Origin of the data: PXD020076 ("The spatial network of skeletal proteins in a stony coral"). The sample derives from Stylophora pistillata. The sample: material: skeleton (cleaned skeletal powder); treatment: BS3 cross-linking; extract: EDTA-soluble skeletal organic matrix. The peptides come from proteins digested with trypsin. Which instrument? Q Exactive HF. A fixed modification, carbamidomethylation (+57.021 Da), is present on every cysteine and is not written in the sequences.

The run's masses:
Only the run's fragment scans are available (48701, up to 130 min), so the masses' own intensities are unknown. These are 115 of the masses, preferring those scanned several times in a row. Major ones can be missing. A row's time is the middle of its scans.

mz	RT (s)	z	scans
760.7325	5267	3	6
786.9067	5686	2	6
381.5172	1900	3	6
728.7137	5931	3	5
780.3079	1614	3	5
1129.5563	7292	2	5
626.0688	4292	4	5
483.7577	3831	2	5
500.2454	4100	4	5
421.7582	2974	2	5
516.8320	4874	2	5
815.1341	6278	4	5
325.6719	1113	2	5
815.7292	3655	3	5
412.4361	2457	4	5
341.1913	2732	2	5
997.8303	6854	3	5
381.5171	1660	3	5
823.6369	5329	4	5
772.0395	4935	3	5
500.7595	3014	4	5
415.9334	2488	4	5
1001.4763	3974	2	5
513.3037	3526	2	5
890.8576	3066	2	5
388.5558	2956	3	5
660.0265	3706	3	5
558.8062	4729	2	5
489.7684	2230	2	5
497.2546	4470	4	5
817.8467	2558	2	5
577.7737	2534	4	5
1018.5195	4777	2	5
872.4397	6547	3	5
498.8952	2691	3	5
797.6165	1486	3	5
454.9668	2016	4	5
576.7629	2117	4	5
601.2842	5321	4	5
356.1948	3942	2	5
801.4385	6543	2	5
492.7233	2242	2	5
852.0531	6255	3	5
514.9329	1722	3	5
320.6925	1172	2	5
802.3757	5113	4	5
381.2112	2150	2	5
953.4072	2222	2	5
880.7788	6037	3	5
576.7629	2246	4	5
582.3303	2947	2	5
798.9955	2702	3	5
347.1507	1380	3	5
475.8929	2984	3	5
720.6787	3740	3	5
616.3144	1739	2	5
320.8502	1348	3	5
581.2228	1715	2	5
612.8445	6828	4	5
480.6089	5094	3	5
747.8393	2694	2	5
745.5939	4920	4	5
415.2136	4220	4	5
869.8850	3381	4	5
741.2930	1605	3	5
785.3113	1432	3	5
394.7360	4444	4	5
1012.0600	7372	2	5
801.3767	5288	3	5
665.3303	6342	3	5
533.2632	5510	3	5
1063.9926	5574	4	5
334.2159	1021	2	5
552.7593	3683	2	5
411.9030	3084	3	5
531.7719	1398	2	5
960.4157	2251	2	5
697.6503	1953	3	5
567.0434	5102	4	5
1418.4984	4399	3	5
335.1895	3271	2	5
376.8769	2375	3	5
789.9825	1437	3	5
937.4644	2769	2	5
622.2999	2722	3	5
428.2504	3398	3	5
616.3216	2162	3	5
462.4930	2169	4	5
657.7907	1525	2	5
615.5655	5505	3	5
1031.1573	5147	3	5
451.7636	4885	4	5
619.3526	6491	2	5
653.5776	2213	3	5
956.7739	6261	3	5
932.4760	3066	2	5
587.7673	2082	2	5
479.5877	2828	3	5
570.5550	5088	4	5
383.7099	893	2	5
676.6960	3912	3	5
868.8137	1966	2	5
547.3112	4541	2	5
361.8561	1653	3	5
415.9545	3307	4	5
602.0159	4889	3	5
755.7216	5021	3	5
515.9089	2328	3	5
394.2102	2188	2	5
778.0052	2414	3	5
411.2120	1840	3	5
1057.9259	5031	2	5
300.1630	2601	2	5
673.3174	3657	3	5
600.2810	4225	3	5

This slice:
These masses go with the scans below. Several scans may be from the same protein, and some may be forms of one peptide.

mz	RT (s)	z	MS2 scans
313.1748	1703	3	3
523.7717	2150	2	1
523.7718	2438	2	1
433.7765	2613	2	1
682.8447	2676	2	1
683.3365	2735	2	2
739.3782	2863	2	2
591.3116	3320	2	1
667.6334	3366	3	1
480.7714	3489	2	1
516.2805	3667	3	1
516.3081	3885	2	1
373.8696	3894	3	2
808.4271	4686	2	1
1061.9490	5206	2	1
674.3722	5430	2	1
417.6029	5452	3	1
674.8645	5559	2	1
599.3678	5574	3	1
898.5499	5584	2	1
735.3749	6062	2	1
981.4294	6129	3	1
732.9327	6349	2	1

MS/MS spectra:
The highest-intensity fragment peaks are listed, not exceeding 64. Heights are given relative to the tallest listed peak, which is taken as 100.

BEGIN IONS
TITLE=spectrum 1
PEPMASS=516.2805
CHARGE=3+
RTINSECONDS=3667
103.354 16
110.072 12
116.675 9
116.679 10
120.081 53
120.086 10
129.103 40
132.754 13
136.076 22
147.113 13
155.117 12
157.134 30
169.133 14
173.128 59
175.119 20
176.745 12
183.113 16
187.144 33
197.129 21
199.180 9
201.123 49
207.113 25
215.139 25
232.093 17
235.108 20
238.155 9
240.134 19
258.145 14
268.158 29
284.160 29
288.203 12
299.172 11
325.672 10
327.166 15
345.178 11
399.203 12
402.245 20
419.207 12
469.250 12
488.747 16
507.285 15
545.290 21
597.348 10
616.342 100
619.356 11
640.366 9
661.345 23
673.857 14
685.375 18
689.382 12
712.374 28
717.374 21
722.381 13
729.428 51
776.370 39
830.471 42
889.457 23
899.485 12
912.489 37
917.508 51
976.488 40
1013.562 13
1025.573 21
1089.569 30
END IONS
Candidate: LSGSIISLN[+0.9840]KNPM[+15.9949]R
Probability: 90%
Other contenders: LSGSIISLN[+0.9840]KNP[+15.9949]MR (prob. 5%)
These differ only in where the modification sits.
Peaks accounted for (best match): 175.119 (y1); 419.207 (y3); 661.345 (y5); 776.370 (y6); 889.457 (y7); 976.488 (y8); 488.747 (y8(2+)); 1089.569 (y9); 545.290 (y9(2+)); 673.857 (y12(2+)); 717.374 (y13(2+)); 201.123 (b2); 258.145 (b3); 345.178 (b4); 469.250 (y4-CH4SO); 597.348 (y5-CH4SO); 712.374 (y6-CH4SO); 912.489 (y8-CH4SO); 1025.573 (y9-CH4SO); 685.375 (y13-CH4SO(2+)); 183.113 (b2-H2O); 240.134 (b3-H2O); 327.166 (b4-H2O); 640.366 (b7-H2O); 173.128 (a2); 232.093 (internal-SGS)

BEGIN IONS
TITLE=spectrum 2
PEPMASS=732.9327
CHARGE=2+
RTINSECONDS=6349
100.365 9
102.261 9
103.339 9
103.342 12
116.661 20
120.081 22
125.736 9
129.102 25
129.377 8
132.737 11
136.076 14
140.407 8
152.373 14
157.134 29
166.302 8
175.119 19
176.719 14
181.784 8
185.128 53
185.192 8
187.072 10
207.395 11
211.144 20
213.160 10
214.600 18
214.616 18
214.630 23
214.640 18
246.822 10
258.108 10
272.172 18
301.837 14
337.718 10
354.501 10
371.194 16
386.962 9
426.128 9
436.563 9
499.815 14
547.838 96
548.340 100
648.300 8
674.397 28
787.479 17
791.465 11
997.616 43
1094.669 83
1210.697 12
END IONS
Candidate: LAADPPLLGVFVPR
Probability: 99%
Other contenders: n/a
Peaks accounted for: 175.119 (y1); 272.172 (y2); 674.397 (y6); 787.479 (y7); 997.616 (y9); 1094.669 (y10); 547.838 (y10(2+)); 185.128 (b2); 371.194 (b4); 791.465 (b8); 157.134 (a2); 187.072 (internal-AD); 211.144 (internal-PL); 258.108 (internal-AAD); 120.081 (immonium F); 548.340 (y10(2+) 13C)

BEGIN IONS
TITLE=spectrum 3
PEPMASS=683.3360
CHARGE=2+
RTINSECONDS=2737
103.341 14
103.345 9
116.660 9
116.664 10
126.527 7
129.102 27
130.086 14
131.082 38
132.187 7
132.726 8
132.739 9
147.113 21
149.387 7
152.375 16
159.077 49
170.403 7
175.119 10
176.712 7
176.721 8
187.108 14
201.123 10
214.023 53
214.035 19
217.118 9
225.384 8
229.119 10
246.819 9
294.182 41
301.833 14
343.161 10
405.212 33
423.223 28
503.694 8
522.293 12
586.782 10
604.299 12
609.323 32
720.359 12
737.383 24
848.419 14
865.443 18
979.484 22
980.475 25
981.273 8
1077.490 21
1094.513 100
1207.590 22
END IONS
Candidate: SALN[+0.9840]NQQSVEFK
Probability: 65%
Other contenders: SALNN[+0.9840]QQSVEFK (prob. 35%)
These differ only in where the modification sits.
Peaks accounted for (best match): 147.113 (y1); 294.182 (y2); 423.223 (y3); 522.293 (y4); 609.323 (y5); 737.383 (y6); 865.443 (y7); 979.484 (y8); 1094.513 (y9); 1207.590 (y10); 604.299 (y10(2+)); 159.077 (b2); 129.102 (y1-H2O); 130.086 (y1-NH3); 405.212 (y3-H2O); 720.359 (y6-NH3); 848.419 (y7-NH3); 1077.490 (y9-NH3); 131.082 (a2); 187.108 (internal-SV); 201.123 (internal-LN[+0.9840]-CO); 229.119 (internal-LN[+0.9840]); 343.161 (internal-LN[+0.9840]N)

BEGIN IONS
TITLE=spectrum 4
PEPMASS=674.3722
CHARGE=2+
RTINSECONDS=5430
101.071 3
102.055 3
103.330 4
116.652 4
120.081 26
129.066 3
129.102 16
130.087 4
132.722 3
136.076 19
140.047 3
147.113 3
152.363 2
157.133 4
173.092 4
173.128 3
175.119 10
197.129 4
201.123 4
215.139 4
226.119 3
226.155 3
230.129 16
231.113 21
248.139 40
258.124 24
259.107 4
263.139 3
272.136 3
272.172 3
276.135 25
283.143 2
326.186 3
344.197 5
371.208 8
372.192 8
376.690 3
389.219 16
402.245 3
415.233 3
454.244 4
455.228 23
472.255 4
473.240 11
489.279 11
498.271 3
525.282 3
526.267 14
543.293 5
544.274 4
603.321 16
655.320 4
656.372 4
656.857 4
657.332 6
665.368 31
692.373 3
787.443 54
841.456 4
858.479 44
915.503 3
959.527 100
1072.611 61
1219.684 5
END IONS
Candidate: QFITALANSLNR
Probability: 99%
Other contenders: n/a
Peaks accounted for: 175.119 (y1); 402.245 (y3); 489.279 (y4); 603.321 (y5); 787.443 (y7); 858.479 (y8); 959.527 (y9); 1072.611 (y10); 1219.684 (y11); 276.135 (b2); 389.219 (b3); 272.136 (y2-NH3); 657.332 (y6-NH3); 258.124 (b2-H2O); 259.107 (b2-NH3); 371.208 (b3-H2O); 372.192 (b3-NH3); 472.255 (b4-H2O); 473.240 (b4-NH3); 543.293 (b5-H2O); 544.274 (b5-NH3); 656.372 (b6-H2O); 841.456 (b8-H2O); 101.071 (a1); 248.139 (a2); 665.368 (p-H2O(2+)); 173.092 (internal-TA); 173.128 (internal-SL-CO); 197.129 (internal-IT-H2O); 201.123 (internal-SL); 215.139 (internal-IT); 120.081 (immonium F)

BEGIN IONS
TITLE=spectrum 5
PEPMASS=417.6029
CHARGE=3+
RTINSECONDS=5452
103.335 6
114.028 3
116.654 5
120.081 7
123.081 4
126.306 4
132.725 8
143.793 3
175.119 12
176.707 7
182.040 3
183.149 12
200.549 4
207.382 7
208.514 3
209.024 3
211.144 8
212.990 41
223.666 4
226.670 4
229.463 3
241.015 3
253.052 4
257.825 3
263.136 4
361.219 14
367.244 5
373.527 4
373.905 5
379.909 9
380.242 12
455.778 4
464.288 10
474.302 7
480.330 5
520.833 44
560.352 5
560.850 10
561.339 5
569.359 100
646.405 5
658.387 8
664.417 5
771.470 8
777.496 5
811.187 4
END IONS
Candidate: LPIRLPSLSVR
Probability: 99%
Other contenders: n/a
Peaks accounted for: 175.119 (y1); 361.219 (y3); 474.302 (y4); 561.339 (y5); 658.387 (y6); 771.470 (y7); 464.288 (y8(2+)); 520.833 (y9(2+)); 569.359 (y10(2+)); 379.909 (y10(3+)); 211.144 (b2); 480.330 (b4); 777.496 (b7); 455.778 (y8-NH3(2+)); 560.352 (y10-H2O(2+)); 560.850 (y10-NH3(2+)); 183.149 (a2); 367.244 (internal-PIR); 664.417 (internal-PIRLPS); 380.242 (y10(3+) 13C)

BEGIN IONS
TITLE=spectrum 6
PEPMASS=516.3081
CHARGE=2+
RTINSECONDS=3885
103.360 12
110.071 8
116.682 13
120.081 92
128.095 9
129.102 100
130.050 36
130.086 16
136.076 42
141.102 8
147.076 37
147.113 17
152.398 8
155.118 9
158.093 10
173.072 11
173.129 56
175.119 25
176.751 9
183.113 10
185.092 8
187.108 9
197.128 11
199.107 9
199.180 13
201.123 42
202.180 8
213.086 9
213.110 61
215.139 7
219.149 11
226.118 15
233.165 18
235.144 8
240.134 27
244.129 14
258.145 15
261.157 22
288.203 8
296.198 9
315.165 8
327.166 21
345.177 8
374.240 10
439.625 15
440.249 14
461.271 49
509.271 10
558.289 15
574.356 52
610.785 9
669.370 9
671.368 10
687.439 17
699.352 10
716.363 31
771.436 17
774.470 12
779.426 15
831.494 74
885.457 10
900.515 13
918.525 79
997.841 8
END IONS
Against scan 1, the neutral mass is about 515.22 Da lighter. The peaks in common include that scan's b2, b3 and b4. Moved by the same mass: scan 1's y6 to 261.157 (y2 here), y7 to 374.240 (y3 here), y8 to 461.271 (y4 here), y9 to 574.356 (y5 here).
Candidate: LSGSIISLNK
Probability: 99%
Other contenders: n/a
Peaks accounted for: 147.113 (y1); 261.157 (y2); 374.240 (y3); 461.271 (y4); 574.356 (y5); 687.439 (y6); 774.470 (y7); 831.494 (y8); 918.525 (y9); 201.123 (b2); 258.145 (b3); 345.177 (b4); 129.102 (y1-H2O); 130.086 (y1-NH3); 244.129 (y2-NH3); 900.515 (y9-H2O); 183.113 (b2-H2O); 240.134 (b3-H2O); 327.166 (b4-H2O); 440.249 (b5-H2O); 173.129 (a2); 315.165 (internal-SLN)

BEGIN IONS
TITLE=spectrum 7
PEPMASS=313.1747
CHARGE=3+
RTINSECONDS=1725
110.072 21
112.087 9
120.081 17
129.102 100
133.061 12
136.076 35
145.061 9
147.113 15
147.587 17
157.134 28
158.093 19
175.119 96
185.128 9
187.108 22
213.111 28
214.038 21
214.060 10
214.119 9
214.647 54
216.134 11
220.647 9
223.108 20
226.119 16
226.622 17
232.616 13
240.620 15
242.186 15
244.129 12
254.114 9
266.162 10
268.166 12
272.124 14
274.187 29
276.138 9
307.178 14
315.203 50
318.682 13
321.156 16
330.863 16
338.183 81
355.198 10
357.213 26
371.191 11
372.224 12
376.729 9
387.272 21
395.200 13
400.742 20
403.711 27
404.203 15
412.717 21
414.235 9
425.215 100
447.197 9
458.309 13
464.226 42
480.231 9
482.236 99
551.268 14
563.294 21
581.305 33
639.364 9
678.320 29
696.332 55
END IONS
Candidate: LKDVGSYR
Probability: 99%
Other contenders: n/a
Peaks accounted for: 175.119 (y1); 338.183 (y2); 425.215 (y3); 213.111 (y3(2+)); 482.236 (y4); 581.305 (y5); 696.332 (y6); 412.717 (y7(2+)); 242.186 (b2); 357.213 (b3); 158.093 (y1-NH3); 321.156 (y2-NH3); 464.226 (y4-H2O); 232.616 (y4-H2O(2+)); 563.294 (y5-H2O); 678.320 (y6-H2O); 403.711 (y7-H2O(2+)); 404.203 (y7-NH3(2+)); 145.061 (internal-GS); 216.134 (internal-KD-CO); 244.129 (internal-KD); 272.124 (internal-DVG); 112.087 (immonium R-NH3); 136.076 (immonium Y)

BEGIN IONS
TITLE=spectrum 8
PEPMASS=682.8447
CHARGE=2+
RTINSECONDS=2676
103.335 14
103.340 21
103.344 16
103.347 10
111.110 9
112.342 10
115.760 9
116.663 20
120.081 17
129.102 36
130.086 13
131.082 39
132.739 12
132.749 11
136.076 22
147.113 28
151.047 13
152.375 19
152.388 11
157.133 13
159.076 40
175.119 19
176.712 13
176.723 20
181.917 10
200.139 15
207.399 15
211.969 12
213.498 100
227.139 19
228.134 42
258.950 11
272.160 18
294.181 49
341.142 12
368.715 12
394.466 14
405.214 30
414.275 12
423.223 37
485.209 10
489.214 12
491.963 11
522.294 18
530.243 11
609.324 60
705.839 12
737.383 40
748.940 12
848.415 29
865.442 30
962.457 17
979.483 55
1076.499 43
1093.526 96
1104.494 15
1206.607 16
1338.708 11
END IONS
Candidate: SALNNQQSVEFK
Probability: 99%
Other contenders: n/a
Peaks accounted for: 147.113 (y1); 294.181 (y2); 423.223 (y3); 522.294 (y4); 609.324 (y5); 737.383 (y6); 865.442 (y7); 979.483 (y8); 1093.526 (y9); 1206.607 (y10); 159.076 (b2); 272.160 (b3); 129.102 (y1-H2O); 130.086 (y1-NH3); 405.214 (y3-H2O); 848.415 (y7-NH3); 962.457 (y8-NH3); 1076.499 (y9-NH3); 131.082 (a2); 200.139 (internal-LN-CO); 228.134 (internal-LN); 485.209 (internal-NNQQ); 120.081 (immonium F)

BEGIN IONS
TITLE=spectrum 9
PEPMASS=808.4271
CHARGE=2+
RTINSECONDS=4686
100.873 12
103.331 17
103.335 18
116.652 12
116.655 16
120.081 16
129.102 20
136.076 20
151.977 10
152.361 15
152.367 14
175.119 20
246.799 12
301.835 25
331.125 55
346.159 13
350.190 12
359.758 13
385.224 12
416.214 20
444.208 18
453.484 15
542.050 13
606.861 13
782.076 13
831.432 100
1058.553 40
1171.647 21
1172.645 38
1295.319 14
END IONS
Candidate: TNDILNLPSTSNVAR at M+1
Probability: 90%
Other contenders: n/a
Peaks accounted for: 175.119 (y1); 831.432 (y8); 416.214 (y8(2+)); 1058.553 (y10); 1171.647 (y11); 331.125 (b3); 444.208 (b4); 1172.645 (y11 13C)

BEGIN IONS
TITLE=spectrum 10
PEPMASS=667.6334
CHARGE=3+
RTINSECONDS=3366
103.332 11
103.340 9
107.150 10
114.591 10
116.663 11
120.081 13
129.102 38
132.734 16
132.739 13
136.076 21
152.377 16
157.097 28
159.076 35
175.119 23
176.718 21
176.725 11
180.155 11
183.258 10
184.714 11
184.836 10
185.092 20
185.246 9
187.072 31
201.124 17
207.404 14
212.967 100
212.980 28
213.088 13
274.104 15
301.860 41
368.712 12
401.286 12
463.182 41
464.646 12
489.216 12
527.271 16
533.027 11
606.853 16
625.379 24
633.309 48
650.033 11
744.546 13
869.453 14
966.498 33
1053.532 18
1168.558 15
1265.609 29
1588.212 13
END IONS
Candidate: DASPSYDPDSPDESHLLR
Probability: 99%
Other contenders: n/a
Peaks accounted for: 175.119 (y1); 401.286 (y3); 625.379 (y5); 869.453 (y7); 966.498 (y8); 1053.532 (y9); 527.271 (y9(2+)); 1168.558 (y10); 1265.609 (y11); 633.309 (y11(2+)); 187.072 (b2); 274.104 (b3); 368.712 (y6-H2O(2+)); 159.076 (a2); 463.182 (internal-PSYD); 136.076 (immonium Y)

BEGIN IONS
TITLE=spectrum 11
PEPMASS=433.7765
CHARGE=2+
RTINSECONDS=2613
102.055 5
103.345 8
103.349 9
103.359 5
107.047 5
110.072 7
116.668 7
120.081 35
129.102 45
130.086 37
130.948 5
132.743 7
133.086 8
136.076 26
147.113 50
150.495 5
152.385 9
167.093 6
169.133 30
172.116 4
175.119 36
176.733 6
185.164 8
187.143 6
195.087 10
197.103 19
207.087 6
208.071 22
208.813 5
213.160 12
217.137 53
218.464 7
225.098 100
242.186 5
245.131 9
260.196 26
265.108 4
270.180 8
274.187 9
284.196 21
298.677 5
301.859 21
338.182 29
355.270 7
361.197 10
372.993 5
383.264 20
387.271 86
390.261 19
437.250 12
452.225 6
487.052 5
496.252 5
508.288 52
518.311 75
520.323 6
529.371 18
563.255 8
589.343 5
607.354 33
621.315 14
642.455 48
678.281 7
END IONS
Candidate: SHLVAVIK
Probability: 99%
Other contenders: n/a
Peaks accounted for: 147.113 (y1); 260.196 (y2); 529.371 (y5); 642.455 (y6); 390.261 (y7(2+)); 225.098 (b2); 338.182 (b3); 437.250 (b4); 508.288 (b5); 607.354 (b6); 129.102 (y1-H2O); 130.086 (y1-NH3); 242.186 (y2-H2O); 207.087 (b2-H2O); 589.343 (b6-H2O); 197.103 (a2); 270.180 (internal-VAV); 284.196 (internal-LVA); 383.264 (internal-LVAV); 110.072 (immonium H)

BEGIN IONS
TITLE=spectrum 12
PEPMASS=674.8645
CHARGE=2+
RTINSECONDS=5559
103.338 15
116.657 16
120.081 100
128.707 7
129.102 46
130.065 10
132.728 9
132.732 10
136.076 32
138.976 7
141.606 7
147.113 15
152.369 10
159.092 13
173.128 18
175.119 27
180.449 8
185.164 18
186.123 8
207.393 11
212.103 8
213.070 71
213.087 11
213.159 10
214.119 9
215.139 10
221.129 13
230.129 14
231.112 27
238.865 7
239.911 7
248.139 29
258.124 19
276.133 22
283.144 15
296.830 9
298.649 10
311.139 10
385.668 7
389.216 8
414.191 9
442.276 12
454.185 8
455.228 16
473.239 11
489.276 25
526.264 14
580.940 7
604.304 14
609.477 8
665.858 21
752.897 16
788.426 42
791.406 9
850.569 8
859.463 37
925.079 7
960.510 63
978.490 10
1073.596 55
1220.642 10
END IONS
Against scan 4, the neutral mass is about 0.98 Da heavier. Shared peaks include that scan's b2, b3, y1 and y4. Moved by the same mass: that scan's y5 to 604.304, y7 to 788.426, y8 to 859.463, y9 to 960.510, y10 to 1073.596.
Candidate: QFITALAN[+0.9840]SLNR
Probability: 99%
Other contenders: n/a
Peaks accounted for: 175.119 (y1); 489.276 (y4); 604.304 (y5); 788.426 (y7); 859.463 (y8); 960.510 (y9); 1073.596 (y10); 276.133 (b2); 389.216 (b3); 258.124 (b2-H2O); 473.239 (b4-NH3); 248.139 (a2); 665.858 (p-H2O(2+)); 215.139 (internal-IT); 120.081 (immonium F)

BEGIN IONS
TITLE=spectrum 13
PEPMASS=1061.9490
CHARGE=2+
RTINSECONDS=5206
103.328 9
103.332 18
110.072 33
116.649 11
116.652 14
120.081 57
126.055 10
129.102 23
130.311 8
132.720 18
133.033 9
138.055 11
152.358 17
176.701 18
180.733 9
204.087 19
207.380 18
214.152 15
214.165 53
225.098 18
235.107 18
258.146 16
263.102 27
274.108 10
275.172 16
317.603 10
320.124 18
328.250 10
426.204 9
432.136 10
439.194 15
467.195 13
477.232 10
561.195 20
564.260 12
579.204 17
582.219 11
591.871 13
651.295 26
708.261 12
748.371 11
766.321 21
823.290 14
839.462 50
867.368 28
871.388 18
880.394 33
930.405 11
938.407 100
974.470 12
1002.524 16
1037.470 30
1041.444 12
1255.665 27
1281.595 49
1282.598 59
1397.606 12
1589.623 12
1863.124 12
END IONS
Candidate: FDFGDGSDPFVATDSSSDQK at M+1
Probability: 99%
Other contenders: n/a
Peaks accounted for: 275.172 (y2); 477.232 (y4); 564.260 (y5); 651.295 (y6); 766.321 (y7); 867.368 (y8); 938.407 (y9); 1037.470 (y10); 1281.595 (y12); 930.405 (y18(2+)); 263.102 (b2); 467.195 (b4); 582.219 (b5); 129.102 (y1-H2O); 258.146 (y2-NH3); 708.261 (b7-H2O); 823.290 (b8-H2O); 235.107 (a2); 439.194 (a4); 320.124 (internal-DFG); 120.081 (immonium F); 1282.598 (y12 13C)

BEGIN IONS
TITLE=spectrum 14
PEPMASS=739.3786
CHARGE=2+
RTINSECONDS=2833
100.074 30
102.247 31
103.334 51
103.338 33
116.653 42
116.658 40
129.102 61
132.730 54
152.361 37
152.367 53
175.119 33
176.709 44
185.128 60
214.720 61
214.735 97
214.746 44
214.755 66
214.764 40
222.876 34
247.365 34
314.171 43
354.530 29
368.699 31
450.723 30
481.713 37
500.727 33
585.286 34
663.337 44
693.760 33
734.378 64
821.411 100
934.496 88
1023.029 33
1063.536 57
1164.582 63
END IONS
Candidate: IAETELSASVSSQR
Probability: 99%
Other contenders: n/a
Peaks accounted for: 175.119 (y1); 663.337 (y6); 734.378 (y7); 821.411 (y8); 934.496 (y9); 1063.536 (y10); 1164.582 (y11); 185.128 (b2); 314.171 (b3)

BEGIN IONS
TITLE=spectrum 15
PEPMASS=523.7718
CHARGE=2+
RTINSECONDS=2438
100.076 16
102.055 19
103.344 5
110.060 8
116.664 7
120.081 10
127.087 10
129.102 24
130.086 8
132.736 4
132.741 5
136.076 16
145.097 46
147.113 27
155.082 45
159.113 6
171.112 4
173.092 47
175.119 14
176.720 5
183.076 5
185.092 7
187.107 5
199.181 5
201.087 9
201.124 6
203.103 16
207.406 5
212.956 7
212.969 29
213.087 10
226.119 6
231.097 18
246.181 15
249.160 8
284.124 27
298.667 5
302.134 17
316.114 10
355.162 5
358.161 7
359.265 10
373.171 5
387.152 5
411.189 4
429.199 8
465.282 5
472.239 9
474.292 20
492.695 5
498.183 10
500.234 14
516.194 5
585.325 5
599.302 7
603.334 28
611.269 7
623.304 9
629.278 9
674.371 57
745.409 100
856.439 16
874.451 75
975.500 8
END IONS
Candidate: ATEAAEN[+0.9840]LVK
Probability: 99%
Other contenders: n/a
Peaks accounted for: 147.113 (y1); 246.181 (y2); 359.265 (y3); 474.292 (y4); 603.334 (y5); 674.371 (y6); 745.409 (y7); 874.451 (y8); 975.500 (y9); 173.092 (b2); 302.134 (b3); 373.171 (b4); 129.102 (y1-H2O); 130.086 (y1-NH3); 585.325 (y5-H2O); 856.439 (y8-H2O); 155.082 (b2-H2O); 284.124 (b3-H2O); 355.162 (b4-H2O); 145.097 (a2); 183.076 (internal-EA-H2O); 201.087 (internal-EA); 203.103 (internal-TE-CO); 213.087 (internal-TE-H2O); 231.097 (internal-TE); 316.114 (internal-AEN[+0.9840]); 358.161 (internal-EN[+0.9840]L); 387.152 (internal-AAEN[+0.9840]); 429.199 (internal-AEN[+0.9840]L); 102.055 (immonium E)

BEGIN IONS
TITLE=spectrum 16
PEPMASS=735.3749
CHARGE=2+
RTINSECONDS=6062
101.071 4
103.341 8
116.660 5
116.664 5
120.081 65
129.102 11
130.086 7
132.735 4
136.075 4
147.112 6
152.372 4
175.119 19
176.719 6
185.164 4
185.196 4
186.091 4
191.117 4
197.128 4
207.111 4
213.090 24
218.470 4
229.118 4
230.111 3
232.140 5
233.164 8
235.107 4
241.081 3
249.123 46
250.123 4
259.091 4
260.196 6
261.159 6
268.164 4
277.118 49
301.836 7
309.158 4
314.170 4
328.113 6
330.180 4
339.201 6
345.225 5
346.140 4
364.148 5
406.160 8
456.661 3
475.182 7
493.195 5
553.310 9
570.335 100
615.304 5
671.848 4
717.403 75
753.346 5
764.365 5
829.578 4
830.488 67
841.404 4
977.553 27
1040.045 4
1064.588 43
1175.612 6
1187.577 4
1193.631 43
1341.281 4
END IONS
Candidate: FEESFLFPQLGR
Probability: 99%
Other contenders: n/a
Peaks accounted for: 175.119 (y1); 232.140 (y2); 345.225 (y3); 570.335 (y5); 717.403 (y6); 830.488 (y7); 977.553 (y8); 1064.588 (y9); 1193.631 (y10); 277.118 (b2); 406.160 (b3); 493.195 (b4); 753.346 (b6); 553.310 (y5-NH3); 1175.612 (y10-H2O); 475.182 (b4-H2O); 249.123 (a2); 207.111 (internal-SF-CO); 233.164 (internal-FL-CO); 235.107 (internal-SF); 241.081 (internal-EE-H2O); 259.091 (internal-EE); 261.159 (internal-FL); 339.201 (internal-PQL); 346.140 (internal-ESF-H2O); 364.148 (internal-ESF); 101.071 (immonium Q); 120.081 (immonium F)

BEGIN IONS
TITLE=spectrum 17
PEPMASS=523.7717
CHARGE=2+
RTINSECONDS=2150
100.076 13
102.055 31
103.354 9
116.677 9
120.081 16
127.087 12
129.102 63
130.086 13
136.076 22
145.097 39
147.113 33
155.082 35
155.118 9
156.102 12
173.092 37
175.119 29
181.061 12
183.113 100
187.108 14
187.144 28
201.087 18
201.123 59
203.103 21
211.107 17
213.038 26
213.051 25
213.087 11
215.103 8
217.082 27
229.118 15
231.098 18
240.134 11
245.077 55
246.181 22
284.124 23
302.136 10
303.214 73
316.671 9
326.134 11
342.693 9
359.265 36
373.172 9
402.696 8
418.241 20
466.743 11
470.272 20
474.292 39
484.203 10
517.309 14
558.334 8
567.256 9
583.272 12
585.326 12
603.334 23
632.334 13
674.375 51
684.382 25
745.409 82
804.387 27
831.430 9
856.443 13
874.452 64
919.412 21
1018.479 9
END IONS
The same precursor as scan 15, but 5 min earlier. The peaks in common include scan 15's y1, y2, y3, y4, y5, y6, y7 and y8.
Candidate: ATEAAEN[+0.9840]LVK
Probability: 99%
Other contenders: n/a
Peaks accounted for: 147.113 (y1); 246.181 (y2); 359.265 (y3); 474.292 (y4); 603.334 (y5); 674.375 (y6); 745.409 (y7); 874.452 (y8); 173.092 (b2); 302.136 (b3); 373.172 (b4); 129.102 (y1-H2O); 130.086 (y1-NH3); 585.326 (y5-H2O); 856.443 (y8-H2O); 155.082 (b2-H2O); 284.124 (b3-H2O); 145.097 (a2); 102.055 (immonium E)

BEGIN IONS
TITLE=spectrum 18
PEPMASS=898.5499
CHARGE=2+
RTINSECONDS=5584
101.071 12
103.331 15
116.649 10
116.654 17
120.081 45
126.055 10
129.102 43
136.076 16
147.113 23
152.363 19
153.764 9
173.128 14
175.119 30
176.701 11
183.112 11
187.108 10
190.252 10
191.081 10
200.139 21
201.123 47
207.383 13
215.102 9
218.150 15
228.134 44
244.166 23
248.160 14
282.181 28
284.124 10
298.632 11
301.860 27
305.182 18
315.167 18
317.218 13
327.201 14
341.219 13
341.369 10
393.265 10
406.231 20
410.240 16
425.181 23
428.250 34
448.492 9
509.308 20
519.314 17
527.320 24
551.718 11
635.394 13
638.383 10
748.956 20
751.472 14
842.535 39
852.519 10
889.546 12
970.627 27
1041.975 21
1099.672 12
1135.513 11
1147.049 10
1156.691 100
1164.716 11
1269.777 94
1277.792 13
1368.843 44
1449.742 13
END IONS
Candidate: LSVQVLGEKPLLLTSAK
Probability: 99%
Other contenders: n/a
Peaks accounted for: 147.113 (y1); 218.150 (y2); 305.182 (y3); 406.231 (y4); 519.314 (y5); 842.535 (y8); 970.627 (y9); 1099.672 (y10); 1156.691 (y11); 1269.777 (y12); 635.394 (y12(2+)); 1368.843 (y13); 748.956 (y14(2+)); 201.123 (b2); 428.250 (b4); 527.320 (b5); 1277.792 (b12); 129.102 (y1-H2O); 200.139 (y2-H2O); 183.112 (b2-H2O); 282.181 (b3-H2O); 410.240 (b4-H2O); 509.308 (b5-H2O); 173.128 (a2); 889.546 (p-H2O(2+)); 187.108 (internal-SV); 228.134 (internal-VQ); 315.167 (internal-SVQ); 327.201 (internal-VQV); 341.219 (internal-QVL); 101.071 (immonium Q)

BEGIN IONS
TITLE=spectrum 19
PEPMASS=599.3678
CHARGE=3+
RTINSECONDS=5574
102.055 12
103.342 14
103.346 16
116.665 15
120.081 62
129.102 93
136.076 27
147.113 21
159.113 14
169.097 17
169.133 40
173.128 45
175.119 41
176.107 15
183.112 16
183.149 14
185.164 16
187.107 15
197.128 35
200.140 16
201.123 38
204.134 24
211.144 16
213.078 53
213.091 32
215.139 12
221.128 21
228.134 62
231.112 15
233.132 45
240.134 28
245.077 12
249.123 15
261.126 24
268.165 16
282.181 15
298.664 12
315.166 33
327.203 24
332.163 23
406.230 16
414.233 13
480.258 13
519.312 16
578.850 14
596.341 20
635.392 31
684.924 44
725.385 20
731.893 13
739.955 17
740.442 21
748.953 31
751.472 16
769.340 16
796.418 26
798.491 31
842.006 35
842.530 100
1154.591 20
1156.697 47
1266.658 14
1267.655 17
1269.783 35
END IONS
The same neutral mass as scan 18, in a different charge state and at about the same time. Shared peaks include that scan's y1, y4, y5, y8, y11, y12, y12(2+) and y14(2+).
Candidate: LSVQVLGEKPLLLTSAK
Probability: 99%
Other contenders: n/a
Peaks accounted for: 147.113 (y1); 406.230 (y4); 519.312 (y5); 842.530 (y8); 1156.697 (y11); 578.850 (y11(2+)); 1269.783 (y12); 635.392 (y12(2+)); 684.924 (y13(2+)); 748.953 (y14(2+)); 798.491 (y15(2+)); 842.006 (y16(2+)); 201.123 (b2); 129.102 (y1-H2O); 200.140 (y2-H2O); 739.955 (y14-H2O(2+)); 740.442 (y14-NH3(2+)); 183.112 (b2-H2O); 282.181 (b3-H2O); 173.128 (a2); 315.166 (internal-SVQ); 327.203 (internal-VQV); 414.233 (internal-SVQV); 102.055 (immonium E)

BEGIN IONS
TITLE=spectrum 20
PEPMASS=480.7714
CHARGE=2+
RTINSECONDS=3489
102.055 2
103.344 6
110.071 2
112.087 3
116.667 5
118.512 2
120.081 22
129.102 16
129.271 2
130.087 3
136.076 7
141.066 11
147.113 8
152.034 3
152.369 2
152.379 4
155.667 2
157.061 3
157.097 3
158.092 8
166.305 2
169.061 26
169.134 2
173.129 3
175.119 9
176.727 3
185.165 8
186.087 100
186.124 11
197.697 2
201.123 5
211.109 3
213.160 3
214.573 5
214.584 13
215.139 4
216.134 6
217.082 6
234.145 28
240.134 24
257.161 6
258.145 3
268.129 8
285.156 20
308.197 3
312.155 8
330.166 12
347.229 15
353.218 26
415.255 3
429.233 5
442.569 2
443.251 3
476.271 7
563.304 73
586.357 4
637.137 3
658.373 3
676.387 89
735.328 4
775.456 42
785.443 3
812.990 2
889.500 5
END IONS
Candidate: ANVLSEISK
Probability: 99%
Other contenders: n/a
Peaks accounted for: 147.113 (y1); 234.145 (y2); 347.229 (y3); 476.271 (y4); 563.304 (y5); 676.387 (y6); 775.456 (y7); 889.500 (y8); 186.087 (b2); 285.156 (b3); 129.102 (y1-H2O); 130.087 (y1-NH3); 216.134 (y2-H2O); 658.373 (y6-H2O); 169.061 (b2-NH3); 268.129 (b3-NH3); 158.092 (a2); 257.161 (a3); 173.129 (internal-LS-CO); 185.165 (internal-VL-CO); 201.123 (internal-LS); 213.160 (internal-VL); 217.082 (internal-SE); 312.155 (internal-LSE-H2O); 330.166 (internal-LSE); 429.233 (internal-VLSE); 443.251 (internal-LSEI); 102.055 (immonium E)

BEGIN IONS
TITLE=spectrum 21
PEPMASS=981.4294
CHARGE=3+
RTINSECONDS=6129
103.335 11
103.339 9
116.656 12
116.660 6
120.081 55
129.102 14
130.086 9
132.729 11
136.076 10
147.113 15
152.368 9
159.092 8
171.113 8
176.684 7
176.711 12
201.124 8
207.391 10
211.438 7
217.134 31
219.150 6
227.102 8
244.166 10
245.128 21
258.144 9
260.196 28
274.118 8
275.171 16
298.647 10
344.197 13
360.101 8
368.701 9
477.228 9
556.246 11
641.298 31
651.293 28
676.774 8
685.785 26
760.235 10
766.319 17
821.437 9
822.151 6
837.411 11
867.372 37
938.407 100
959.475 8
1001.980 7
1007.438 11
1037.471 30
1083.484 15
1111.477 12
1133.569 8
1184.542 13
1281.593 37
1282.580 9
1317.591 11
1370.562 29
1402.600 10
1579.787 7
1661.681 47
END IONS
Candidate: GSFPEFRFDFGDGSDPFVATDSSSDQK
Probability: 90%
Other contenders: n/a
Peaks accounted for: 147.113 (y1); 275.171 (y2); 477.228 (y4); 651.293 (y6); 766.319 (y7); 867.372 (y8); 938.407 (y9); 1037.471 (y10); 1184.542 (y11); 1281.593 (y12); 641.298 (y12(2+)); 1083.484 (b9); 1402.600 (b12); 1661.681 (b15); 129.102 (y1-H2O); 130.086 (y1-NH3); 258.144 (y2-NH3); 274.118 (b3-H2O); 171.113 (internal-VA); 217.134 (internal-FP-CO); 227.102 (internal-PE); 245.128 (internal-FP); 344.197 (internal-PFV); 120.081 (immonium F)

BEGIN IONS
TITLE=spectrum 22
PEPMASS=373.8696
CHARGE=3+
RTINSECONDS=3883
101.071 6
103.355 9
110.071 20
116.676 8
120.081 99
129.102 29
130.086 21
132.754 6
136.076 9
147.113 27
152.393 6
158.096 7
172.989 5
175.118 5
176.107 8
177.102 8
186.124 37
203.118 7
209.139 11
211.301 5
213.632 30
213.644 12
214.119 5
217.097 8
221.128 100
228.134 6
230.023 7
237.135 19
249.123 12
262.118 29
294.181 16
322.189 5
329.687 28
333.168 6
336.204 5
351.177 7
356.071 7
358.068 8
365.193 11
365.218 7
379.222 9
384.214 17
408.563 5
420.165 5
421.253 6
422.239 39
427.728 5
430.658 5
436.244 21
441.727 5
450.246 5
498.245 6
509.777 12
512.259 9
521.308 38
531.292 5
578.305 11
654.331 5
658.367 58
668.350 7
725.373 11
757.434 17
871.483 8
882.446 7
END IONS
Candidate: TFNVHVGAFK
Probability: 99%
Other contenders: n/a
Peaks accounted for: 147.113 (y1); 294.181 (y2); 365.218 (y3); 422.239 (y4); 521.308 (y5); 658.367 (y6); 329.687 (y6(2+)); 757.434 (y7); 379.222 (y7(2+)); 871.483 (y8); 436.244 (y8(2+)); 509.777 (y9(2+)); 249.123 (b2); 129.102 (y1-H2O); 130.086 (y1-NH3); 427.728 (y8-NH3(2+)); 221.128 (a2); 186.124 (internal-NV-CO); 209.139 (internal-VH-CO); 214.119 (internal-NV); 228.134 (internal-VGA); 237.135 (internal-VH); 262.118 (internal-FN); 336.204 (internal-VHV); 351.177 (internal-NVH); 365.193 (internal-HVGA); 450.246 (internal-NVHV); 498.245 (internal-FNVH); 110.071 (immonium H); 120.081 (immonium F)

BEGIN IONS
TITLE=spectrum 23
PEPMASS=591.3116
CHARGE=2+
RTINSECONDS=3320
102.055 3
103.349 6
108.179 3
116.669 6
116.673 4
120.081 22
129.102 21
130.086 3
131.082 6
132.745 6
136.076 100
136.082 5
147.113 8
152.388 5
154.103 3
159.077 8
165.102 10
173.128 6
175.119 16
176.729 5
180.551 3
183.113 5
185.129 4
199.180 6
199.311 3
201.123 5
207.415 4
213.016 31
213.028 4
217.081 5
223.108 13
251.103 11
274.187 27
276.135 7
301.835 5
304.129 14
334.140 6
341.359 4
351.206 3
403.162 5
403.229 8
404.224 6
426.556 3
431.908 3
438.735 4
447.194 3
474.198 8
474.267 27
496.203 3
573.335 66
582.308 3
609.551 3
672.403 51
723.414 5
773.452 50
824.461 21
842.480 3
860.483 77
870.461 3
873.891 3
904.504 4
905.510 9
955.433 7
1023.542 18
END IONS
Candidate: ASYSTVVAEVR
Probability: 99%
Other contenders: n/a
Peaks accounted for: 175.119 (y1); 274.187 (y2); 403.229 (y3); 474.267 (y4); 573.335 (y5); 672.403 (y6); 773.452 (y7); 860.483 (y8); 1023.542 (y9); 159.077 (b2); 842.480 (y8-H2O); 304.129 (b3-H2O); 131.082 (a2); 582.308 (p-H2O(2+)); 173.128 (internal-TV-CO); 183.113 (internal-TV-H2O); 201.123 (internal-TV); 223.108 (internal-SY-CO); 251.103 (internal-SY); 102.055 (immonium E); 136.076 (immonium Y)

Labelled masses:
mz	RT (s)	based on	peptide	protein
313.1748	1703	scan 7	LKDVGSYR	Ncam1
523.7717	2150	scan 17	ATEAAEN[+0.9840]LVK	PKD1L1
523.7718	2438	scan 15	ATEAAEN[+0.9840]LVK	PKD1L1
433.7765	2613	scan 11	SHLVAVIK	PKD1L1
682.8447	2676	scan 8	SALNNQQSVEFK	Ncam1
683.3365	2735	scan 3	SALN[+0.9840]NQQSVEFK (site uncertain)	Ncam1
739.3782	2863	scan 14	IAETELSASVSSQR	LanA
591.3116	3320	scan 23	ASYSTVVAEVR	LanA
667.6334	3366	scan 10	DASPSYDPDSPDESHLLR	PKD1L1
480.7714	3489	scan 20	ANVLSEISK	Ncam1
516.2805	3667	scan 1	LSGSIISLN[+0.9840]KNPM[+15.9949]R (site uncertain)	PKD1L1
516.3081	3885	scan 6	LSGSIISLNK	PKD1L1
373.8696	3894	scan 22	TFNVHVGAFK	PKD1L1
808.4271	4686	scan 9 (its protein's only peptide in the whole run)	TNDILNLPSTSNVAR at M+1	mesh (rests on one peptide)
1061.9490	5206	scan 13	FDFGDGSDPFVATDSSSDQK at M+1	PKD1L1
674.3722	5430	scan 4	QFITALANSLNR	PKD1L1
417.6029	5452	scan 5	LPIRLPSLSVR	PKD1L1
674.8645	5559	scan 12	QFITALAN[+0.9840]SLNR	PKD1L1
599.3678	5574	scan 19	LSVQVLGEKPLLLTSAK	PKD1L1
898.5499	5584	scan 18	LSVQVLGEKPLLLTSAK	PKD1L1
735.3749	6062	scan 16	FEESFLFPQLGR	bysl
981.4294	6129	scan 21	GSFPEFRFDFGDGSDPFVATDSSSDQK	PKD1L1
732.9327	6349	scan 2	LAADPPLLGVFVPR	bysl

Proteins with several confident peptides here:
- Scans 1, 4, 5, 6, 10, 11, 12, 13, 15, 17, 18, 19, 21 and 22: 11 peptides of Polycystic kidney disease protein 1-like 1 (PKD1L1, A0A2B4SPA5). These scans cover residues 256-266, 280-306, 341-350, 722-729, 746-763, 1043-1056, 1248-1259, 1392-1401 and 1404-1420 of its 3230 residues.
- Scans 2 and 16: 2 peptides of Bystin (bysl, A0A2B4RFQ4). These scans cover residues 1116-1129 and 1511-1522 of its 3484 residues.
- Scans 3, 7, 8 and 20: 3 peptides of Neural cell adhesion molecule 1 (Ncam1, A0A2B4RIX6). These scans cover residues 219-226, 281-289 and 459-470 of its 709 residues.
- Scans 14 and 23: 2 peptides of Laminin subunit alpha-1 (LanA, A0A2B4SHC7). These scans cover residues 1615-1628 and 1740-1750 of its 3556 residues.